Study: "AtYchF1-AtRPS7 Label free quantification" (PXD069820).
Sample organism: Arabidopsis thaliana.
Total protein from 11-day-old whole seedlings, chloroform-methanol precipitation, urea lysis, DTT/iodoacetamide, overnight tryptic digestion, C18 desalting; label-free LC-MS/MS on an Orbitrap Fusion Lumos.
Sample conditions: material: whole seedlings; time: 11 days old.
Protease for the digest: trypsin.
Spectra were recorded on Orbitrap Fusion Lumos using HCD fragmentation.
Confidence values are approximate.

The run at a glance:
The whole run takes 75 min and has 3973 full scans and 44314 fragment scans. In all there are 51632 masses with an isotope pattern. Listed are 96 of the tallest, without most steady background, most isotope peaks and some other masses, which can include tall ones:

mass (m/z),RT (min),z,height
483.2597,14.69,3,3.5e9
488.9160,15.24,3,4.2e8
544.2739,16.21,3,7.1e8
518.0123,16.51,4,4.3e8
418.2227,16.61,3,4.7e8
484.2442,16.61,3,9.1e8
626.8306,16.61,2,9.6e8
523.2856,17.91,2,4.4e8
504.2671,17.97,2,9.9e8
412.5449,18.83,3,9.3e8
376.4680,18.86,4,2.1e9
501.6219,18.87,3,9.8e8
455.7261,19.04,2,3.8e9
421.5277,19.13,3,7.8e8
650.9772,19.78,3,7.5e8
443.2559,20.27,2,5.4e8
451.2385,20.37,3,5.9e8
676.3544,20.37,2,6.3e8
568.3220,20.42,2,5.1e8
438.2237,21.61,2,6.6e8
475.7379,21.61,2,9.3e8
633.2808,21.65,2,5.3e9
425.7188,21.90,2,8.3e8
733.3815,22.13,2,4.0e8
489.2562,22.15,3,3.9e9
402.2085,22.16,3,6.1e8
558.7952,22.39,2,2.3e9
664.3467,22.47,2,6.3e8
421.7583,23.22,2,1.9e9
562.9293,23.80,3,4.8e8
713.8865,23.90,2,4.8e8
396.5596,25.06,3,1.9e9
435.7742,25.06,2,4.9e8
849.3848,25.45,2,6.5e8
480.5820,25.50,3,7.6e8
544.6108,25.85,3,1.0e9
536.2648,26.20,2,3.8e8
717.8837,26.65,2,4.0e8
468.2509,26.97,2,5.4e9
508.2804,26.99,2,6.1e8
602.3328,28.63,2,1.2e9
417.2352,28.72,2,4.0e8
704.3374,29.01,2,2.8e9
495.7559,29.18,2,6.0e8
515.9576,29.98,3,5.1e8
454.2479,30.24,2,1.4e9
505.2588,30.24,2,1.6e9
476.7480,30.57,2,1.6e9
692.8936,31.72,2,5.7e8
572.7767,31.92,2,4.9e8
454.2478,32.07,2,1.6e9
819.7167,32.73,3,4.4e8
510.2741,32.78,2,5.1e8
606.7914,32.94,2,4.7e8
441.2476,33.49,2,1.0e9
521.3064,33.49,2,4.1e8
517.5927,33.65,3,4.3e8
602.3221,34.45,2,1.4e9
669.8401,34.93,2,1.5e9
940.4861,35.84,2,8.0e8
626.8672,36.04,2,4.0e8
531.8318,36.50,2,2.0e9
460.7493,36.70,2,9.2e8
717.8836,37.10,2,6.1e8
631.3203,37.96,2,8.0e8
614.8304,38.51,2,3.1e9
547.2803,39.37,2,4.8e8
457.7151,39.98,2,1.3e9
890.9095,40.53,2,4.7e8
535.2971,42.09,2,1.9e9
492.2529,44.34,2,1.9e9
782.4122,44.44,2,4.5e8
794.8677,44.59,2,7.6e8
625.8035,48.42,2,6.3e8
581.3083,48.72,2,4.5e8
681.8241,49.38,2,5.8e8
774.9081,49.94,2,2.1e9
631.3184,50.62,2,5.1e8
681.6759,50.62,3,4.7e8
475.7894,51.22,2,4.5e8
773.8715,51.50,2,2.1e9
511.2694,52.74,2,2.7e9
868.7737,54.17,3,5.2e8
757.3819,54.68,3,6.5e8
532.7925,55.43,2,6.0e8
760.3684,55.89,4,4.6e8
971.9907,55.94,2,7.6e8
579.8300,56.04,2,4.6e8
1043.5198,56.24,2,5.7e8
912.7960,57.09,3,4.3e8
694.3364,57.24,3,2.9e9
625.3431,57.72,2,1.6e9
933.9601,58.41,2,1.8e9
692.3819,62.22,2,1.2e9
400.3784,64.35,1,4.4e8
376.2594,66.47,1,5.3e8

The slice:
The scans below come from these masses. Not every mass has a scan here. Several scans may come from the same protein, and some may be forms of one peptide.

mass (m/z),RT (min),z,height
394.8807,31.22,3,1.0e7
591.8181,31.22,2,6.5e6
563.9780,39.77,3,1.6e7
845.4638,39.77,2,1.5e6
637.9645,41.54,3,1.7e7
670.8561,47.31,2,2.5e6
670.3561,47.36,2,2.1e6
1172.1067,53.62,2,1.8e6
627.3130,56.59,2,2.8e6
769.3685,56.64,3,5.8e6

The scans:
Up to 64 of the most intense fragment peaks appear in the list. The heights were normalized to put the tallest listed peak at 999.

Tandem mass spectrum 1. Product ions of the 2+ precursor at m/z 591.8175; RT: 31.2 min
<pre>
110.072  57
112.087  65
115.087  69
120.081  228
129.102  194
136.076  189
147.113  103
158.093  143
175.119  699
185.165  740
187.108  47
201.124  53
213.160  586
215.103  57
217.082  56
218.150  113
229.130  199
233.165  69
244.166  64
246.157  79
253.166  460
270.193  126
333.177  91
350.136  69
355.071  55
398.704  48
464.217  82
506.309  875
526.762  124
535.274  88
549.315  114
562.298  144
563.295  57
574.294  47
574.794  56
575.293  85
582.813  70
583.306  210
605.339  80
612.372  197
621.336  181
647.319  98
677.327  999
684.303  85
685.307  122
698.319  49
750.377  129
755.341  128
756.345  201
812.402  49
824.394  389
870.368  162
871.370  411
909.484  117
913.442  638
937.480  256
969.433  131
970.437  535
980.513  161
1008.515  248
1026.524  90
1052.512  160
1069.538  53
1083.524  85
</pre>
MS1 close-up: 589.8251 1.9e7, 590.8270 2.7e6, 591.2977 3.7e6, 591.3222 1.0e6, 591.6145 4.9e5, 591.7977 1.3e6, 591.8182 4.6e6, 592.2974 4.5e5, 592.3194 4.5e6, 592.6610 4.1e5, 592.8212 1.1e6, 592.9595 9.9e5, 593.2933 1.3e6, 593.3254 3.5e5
Rank 1: IRYEDFIAR (99%)
Protein: Probable calcium-binding protein CML13 (CML13, Q94AZ4) (or a close relative)
Annotation: 112.087 [imm(R-NH3)] | 120.081 [imm(F)] | 136.076 [imm(Y)] | 158.093 [y1-NH3] | 175.119 [y1] | 229.130 [y2-NH3] | 246.157 [y2] | 253.166 [b2-NH3] | 270.193 [b2] | 506.309 [y4] | 526.762 [y8-NH3++] | 535.274 [y8++] | 562.298 [b4] | 582.813 [parent-H2O++] | 583.306 [parent-NH3++] | 621.336 [y5] | 677.327 [b5] | 750.377 [y6] | 824.394 [b6] | 909.484 [a7] | 913.442 [y7] | 937.480 [b7] | 1008.515 [b8] | 1052.512 [y8-NH3] | 1069.538 [y8]
Likely also present: VLVDAGYMDAK [z=2] - 147.113 [y1] | 213.160 [b2] | 218.150 [y2] | 333.177 [y3] | 464.217 [y4] | 684.303 [y6] | 755.341 [y7] | 870.368 [y8] | 969.433 [y9]

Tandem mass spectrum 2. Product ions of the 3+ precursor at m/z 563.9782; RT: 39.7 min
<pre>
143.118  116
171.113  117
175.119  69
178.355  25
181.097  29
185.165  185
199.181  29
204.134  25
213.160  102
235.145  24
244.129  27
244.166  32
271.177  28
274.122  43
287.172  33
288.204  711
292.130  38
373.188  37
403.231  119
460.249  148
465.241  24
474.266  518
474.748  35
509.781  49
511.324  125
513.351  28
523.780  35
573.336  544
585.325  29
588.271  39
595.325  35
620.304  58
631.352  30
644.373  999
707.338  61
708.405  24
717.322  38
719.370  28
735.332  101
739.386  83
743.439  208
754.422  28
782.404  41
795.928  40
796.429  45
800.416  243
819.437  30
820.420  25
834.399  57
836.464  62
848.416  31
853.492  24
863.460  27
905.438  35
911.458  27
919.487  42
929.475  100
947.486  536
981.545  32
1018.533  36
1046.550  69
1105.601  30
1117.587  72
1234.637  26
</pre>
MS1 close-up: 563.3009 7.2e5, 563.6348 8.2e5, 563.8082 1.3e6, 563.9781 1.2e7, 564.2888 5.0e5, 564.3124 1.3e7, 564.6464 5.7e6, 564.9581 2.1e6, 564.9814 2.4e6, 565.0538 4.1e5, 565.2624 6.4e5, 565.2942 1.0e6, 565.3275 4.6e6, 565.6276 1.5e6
Rank 1: VLDKEGTGFVAVADLR (99%)
Protein: Probable calcium-binding protein CML13 (CML13, Q94AZ4) (or a close relative)
Annotation: 143.118 [internal-VA-CO] | 171.113 [internal-VA] | 175.119 [y1] | 185.165 [a2] | 213.160 [b2] | 244.129 [internal-DK] | 271.177 [y2-NH3] | 287.172 [y5++] | 288.204 [y2] | 403.231 [y3] | 465.241 [b9-H2O++] | 474.266 [y4] | 523.780 [b10++] | 573.336 [y5] | 585.325 [b5] | 644.373 [y6] | 739.386 [y14++] | 743.439 [y7] | 782.404 [b8-H2O] | 795.928 [y15++] | 796.429 [y15++ isotope] | 800.416 [b8] | 919.487 [a9] | 929.475 [b9-H2O] | 947.486 [b9] | 1046.550 [b10] | 1105.601 [y11] | 1117.587 [b11] | 1234.637 [y12]

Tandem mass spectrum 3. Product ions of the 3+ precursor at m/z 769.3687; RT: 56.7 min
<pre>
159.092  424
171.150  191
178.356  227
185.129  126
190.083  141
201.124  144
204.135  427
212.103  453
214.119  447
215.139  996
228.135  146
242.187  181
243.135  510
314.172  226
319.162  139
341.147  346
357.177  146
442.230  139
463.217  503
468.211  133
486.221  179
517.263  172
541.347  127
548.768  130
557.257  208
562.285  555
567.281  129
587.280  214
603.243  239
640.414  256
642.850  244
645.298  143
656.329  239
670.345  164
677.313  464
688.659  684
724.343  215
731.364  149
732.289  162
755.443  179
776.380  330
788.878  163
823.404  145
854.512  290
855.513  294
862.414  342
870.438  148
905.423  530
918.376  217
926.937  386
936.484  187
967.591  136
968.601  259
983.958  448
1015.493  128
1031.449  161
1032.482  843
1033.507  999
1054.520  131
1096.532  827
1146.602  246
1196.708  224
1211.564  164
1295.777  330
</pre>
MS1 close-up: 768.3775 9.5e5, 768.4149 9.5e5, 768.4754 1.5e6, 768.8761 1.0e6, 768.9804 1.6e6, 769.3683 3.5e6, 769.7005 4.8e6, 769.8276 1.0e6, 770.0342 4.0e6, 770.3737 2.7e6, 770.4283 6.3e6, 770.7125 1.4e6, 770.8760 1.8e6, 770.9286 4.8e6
Rank 1: LEPNEFDEWIKEVDVGSDGK (99%)
Protein: Probable calcium-binding protein CML13 (CML13, Q94AZ4)
Annotation: 159.092 [imm(W)] | 204.135 [y2] | 212.103 [internal-PN] | 215.139 [a2] | 242.187 [internal-IK] | 243.135 [b2] | 314.172 [internal-VDV] | 319.162 [y3] | 341.147 [internal-EPN] | 463.217 [y5] | 517.263 [y10++] | 562.285 [y6] | 603.243 [internal-PNEFD] | 677.313 [y7] | 688.659 [y18+++] | 731.364 [y13++] | 732.289 [internal-PNEFDE] | 776.380 [y8] | 788.878 [y14++] | 862.414 [y15++] | 905.423 [y9] | 926.937 [y16++] | 983.958 [y17++] | 1032.482 [y18++] | 1146.602 [y11]
Likely also present: VNLDPEGVFDFSAK [z=2] - 214.119 [b2] | 442.230 [b4] | 567.281 [y5] | 870.438 [y8] | 1096.532 [y10] | 1211.564 [y11]

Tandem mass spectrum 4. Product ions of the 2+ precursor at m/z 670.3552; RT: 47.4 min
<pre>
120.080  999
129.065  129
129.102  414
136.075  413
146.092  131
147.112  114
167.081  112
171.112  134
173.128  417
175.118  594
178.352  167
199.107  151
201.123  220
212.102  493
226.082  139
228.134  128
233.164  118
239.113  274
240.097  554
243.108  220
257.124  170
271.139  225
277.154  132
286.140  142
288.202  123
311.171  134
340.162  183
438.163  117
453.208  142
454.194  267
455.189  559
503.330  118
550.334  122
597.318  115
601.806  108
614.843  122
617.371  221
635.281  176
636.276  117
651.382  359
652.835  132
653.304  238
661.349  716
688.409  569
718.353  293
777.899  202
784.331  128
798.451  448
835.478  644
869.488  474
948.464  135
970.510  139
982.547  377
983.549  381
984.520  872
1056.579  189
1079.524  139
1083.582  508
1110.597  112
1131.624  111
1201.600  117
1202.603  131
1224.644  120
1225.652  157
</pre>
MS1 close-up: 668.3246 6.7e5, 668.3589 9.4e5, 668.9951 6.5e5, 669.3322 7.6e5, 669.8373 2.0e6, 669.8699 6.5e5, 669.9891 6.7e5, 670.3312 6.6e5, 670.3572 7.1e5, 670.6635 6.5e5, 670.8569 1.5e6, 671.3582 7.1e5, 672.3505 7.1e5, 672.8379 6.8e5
Rank 1: QQVDAFTYVLR (99%)
Protein: 26S proteasome regulatory subunit RPN13 (RPN13, O48726)
Annotation: 120.080 [imm(F)] | 136.075 [imm(Y)] | 175.118 [y1] | 228.134 [internal-QV] | 239.113 [b2-H2O] | 240.097 [b2-NH3] | 257.124 [b2] | 286.140 [internal-VDA] | 288.202 [y2] | 453.208 [b4-H2O] | 454.194 [b4-NH3] | 550.334 [y4] | 597.318 [y10-H2O++] | 651.382 [y5] | 661.349 [parent-H2O++] | 798.451 [y6] | 869.488 [y7] | 984.520 [y8] | 1083.582 [y9]

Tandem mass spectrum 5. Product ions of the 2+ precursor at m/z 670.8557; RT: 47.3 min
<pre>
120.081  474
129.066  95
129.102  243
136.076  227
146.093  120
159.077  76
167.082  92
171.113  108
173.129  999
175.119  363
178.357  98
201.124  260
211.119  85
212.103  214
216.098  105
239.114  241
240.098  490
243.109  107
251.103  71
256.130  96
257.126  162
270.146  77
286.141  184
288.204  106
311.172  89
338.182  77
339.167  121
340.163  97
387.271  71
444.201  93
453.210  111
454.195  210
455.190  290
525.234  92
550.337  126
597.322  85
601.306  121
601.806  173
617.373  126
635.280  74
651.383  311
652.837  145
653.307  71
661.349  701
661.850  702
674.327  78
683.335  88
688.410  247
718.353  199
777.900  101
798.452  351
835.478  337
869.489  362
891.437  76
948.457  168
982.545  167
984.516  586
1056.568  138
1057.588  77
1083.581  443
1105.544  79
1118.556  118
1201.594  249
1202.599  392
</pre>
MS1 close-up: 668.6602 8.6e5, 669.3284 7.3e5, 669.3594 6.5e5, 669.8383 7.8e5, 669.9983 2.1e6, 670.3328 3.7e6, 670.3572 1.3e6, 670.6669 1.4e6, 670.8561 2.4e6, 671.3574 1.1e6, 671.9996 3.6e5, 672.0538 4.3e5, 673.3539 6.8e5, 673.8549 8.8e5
Rank 1: QQVDAFTYVLR isolated at M+1 (99%)
Protein: 26S proteasome regulatory subunit RPN13 (RPN13, O48726)
Annotation: 120.081 [imm(F)] | 136.076 [imm(Y)] | 175.119 [y1] | 239.114 [b2-H2O] | 240.098 [b2-NH3] | 257.126 [b2] | 286.141 [internal-VDA] | 288.204 [y2] | 338.182 [b3-H2O] | 339.167 [b3-NH3] | 387.271 [y3] | 453.210 [b4-H2O] | 454.195 [b4-NH3] | 525.234 [b5-NH3] | 550.337 [y4] | 597.322 [y10-H2O++] | 651.383 [y5] | 661.349 [parent-H2O++] | 661.850 [parent-H2O++ isotope] | 798.452 [y6] | 869.489 [y7] | 984.516 [y8] | 1083.581 [y9]

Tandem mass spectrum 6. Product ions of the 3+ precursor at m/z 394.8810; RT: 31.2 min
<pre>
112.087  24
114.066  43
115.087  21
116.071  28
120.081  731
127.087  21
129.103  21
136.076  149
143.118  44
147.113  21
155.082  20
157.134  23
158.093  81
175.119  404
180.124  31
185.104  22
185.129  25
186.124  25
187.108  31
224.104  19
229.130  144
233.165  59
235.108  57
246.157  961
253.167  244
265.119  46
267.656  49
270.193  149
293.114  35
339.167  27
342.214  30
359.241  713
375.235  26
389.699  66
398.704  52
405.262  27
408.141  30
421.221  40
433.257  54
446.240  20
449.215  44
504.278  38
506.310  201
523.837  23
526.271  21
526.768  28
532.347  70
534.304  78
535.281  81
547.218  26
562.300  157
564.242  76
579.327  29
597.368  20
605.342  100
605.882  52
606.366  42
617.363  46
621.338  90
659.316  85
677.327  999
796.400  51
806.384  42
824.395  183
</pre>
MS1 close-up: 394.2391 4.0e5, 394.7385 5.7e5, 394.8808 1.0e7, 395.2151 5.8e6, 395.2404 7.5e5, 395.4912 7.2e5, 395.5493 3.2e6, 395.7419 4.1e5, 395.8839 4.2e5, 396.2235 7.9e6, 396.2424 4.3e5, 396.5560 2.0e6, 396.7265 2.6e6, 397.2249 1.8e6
The same neutral mass as scan 1, at another charge and at about the same time. The peaks in common include that scan's b4, b5, b6, y1, y2, y4, y5 and y8++.
Rank 1: IRYEDFIAR (99%)
Protein: Probable calcium-binding protein CML13 (CML13, Q94AZ4) (or a close relative)
Annotation: 112.087 [imm(R-NH3)] | 120.081 [imm(F)] | 127.087 [b2-NH3++] | 136.076 [imm(Y)] | 157.134 [internal-IA-CO] | 158.093 [y1-NH3] | 175.119 [y1] | 180.124 [y3++] | 185.129 [internal-IA] | 229.130 [y2-NH3] | 246.157 [y2] | 253.167 [b2-NH3] | 265.119 [internal-YE-CO] | 270.193 [b2] | 293.114 [internal-YE] | 339.167 [b5++] | 342.214 [y3-NH3] | 359.241 [y3] | 405.262 [a3] | 408.141 [internal-YED] | 433.257 [b3] | 449.215 [internal-RYE] | 506.310 [y4] | 526.271 [y8-H2O++] | 526.768 [y8-NH3++] | 534.304 [a4] | 535.281 [y8++] | 562.300 [b4] | 564.242 [internal-RYED] | 621.338 [y5] | 659.316 [b5-H2O] | 677.327 [b5] | 796.400 [a6] | 806.384 [b6-H2O] | 824.395 [b6]

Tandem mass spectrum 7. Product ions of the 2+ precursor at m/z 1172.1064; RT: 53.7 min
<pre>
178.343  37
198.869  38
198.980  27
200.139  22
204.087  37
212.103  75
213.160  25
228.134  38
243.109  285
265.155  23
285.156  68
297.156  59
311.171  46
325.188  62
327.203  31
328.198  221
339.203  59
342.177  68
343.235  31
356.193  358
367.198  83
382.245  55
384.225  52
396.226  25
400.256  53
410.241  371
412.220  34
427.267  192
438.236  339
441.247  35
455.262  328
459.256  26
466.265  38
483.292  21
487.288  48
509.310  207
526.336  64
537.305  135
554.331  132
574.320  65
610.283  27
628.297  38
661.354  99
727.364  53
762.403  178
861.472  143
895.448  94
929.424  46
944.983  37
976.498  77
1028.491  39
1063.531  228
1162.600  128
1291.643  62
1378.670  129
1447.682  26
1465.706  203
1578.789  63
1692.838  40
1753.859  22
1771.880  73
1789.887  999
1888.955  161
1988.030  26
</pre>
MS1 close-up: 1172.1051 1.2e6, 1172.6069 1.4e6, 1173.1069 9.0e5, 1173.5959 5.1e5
Rank 1: AGNLVVPNLSSEVSDVTSSSGPVK (99%)
Protein: 26S proteasome regulatory subunit RPN13 (RPN13, O48726)
Annotation: 200.139 [internal-NL-CO] | 212.103 [internal-PN] | 213.160 [internal-LV] | 228.134 [internal-NL] | 243.109 [b3] | 285.156 [internal-GNL] | 311.171 [internal-VPN] | 325.188 [internal-PNL] | 327.203 [internal-NLV] | 328.198 [a4] | 343.235 [y3] | 356.193 [b4] | 382.245 [y4-H2O] | 384.225 [internal-GNLV] | 400.256 [y4] | 410.241 [internal-VVPN] | 412.220 [internal-PNLS] | 427.267 [a5] | 438.236 [b5-NH3] | 455.262 [b5] | 487.288 [y5] | 526.336 [a6] | 537.305 [b6-NH3] | 554.331 [b6] | 574.320 [y6] | 628.297 [internal-PNLSSE] | 661.354 [y7] | 762.403 [y8] | 861.472 [y9] | 895.448 [y18++] | 944.983 [y19++] | 976.498 [y10] | 1063.531 [y11] | 1162.600 [y12] | 1291.643 [y13] | 1378.670 [y14] | 1465.706 [y15] | 1578.789 [y16] | 1692.838 [y17] | 1771.880 [y18-H2O] | 1789.887 [y18] | 1888.955 [y19] | 1988.030 [y20]

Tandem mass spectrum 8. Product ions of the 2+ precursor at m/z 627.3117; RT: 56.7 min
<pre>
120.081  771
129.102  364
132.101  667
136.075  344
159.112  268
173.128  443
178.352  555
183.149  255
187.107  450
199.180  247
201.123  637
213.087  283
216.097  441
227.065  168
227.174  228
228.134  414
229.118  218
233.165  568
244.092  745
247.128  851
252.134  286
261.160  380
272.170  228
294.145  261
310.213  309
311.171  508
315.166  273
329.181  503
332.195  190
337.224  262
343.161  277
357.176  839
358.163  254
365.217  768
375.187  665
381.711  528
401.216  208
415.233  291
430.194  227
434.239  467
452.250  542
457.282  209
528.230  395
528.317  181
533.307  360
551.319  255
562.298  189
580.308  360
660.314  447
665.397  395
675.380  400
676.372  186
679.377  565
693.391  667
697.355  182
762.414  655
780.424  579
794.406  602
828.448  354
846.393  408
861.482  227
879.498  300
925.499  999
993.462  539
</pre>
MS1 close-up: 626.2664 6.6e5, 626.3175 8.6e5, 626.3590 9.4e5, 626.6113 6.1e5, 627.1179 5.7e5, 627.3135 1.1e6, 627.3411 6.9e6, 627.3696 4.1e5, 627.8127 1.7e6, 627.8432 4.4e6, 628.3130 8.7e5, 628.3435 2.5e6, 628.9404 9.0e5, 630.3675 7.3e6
Rank 1: LFFWMQEPR (90%)
Protein: 26S proteasome regulatory subunit RPN13 (RPN13, O48726)
Annotation: 120.081 [imm(F)] | 233.165 [a2] | 261.160 [b2] | 272.170 [y2] | 401.216 [y3] | 660.314 [y5] | 846.393 [y6] | 993.462 [y7]
Likely also present: QSLPPGLSVQDL [z=2] - 132.101 [y1] | 216.097 [b2] | 247.128 [y2] | 329.181 [b3] | 375.187 [y3] | 580.308 [b6] | 693.391 [b7] | 780.424 [b8] | 828.448 [y8] | 879.498 [b9] | 925.499 [y9]

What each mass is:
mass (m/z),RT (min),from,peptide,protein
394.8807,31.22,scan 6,IRYEDFIAR,CML13 (or a close relative)
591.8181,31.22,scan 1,IRYEDFIAR,CML13 (or a close relative)
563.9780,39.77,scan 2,VLDKEGTGFVAVADLR,CML13 (or a close relative)
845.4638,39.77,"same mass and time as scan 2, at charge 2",VLDKEGTGFVAVADLR,CML13 (or a close relative)
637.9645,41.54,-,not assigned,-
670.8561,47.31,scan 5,QQVDAFTYVLR isolated at M+1,RPN13
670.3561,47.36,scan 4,QQVDAFTYVLR,RPN13
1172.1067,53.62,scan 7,AGNLVVPNLSSEVSDVTSSSGPVK,RPN13
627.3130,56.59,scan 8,LFFWMQEPR,RPN13
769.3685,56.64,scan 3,LEPNEFDEWIKEVDVGSDGK,CML13

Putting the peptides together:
- Scans 1, 2, 3 and 6: 3 peptides of Probable calcium-binding protein CML13 (CML13, Q94AZ4). These scans cover residues 91-106 and 116-144 of its 148 residues. 2 of the peptides could also come from a close relative.
- Scans 4, 5, 7 and 8: 3 peptides of 26S proteasome regulatory subunit RPN13 (RPN13, O48726). These scans cover residues 95-103, 150-173 and 248-258 of its 300 residues.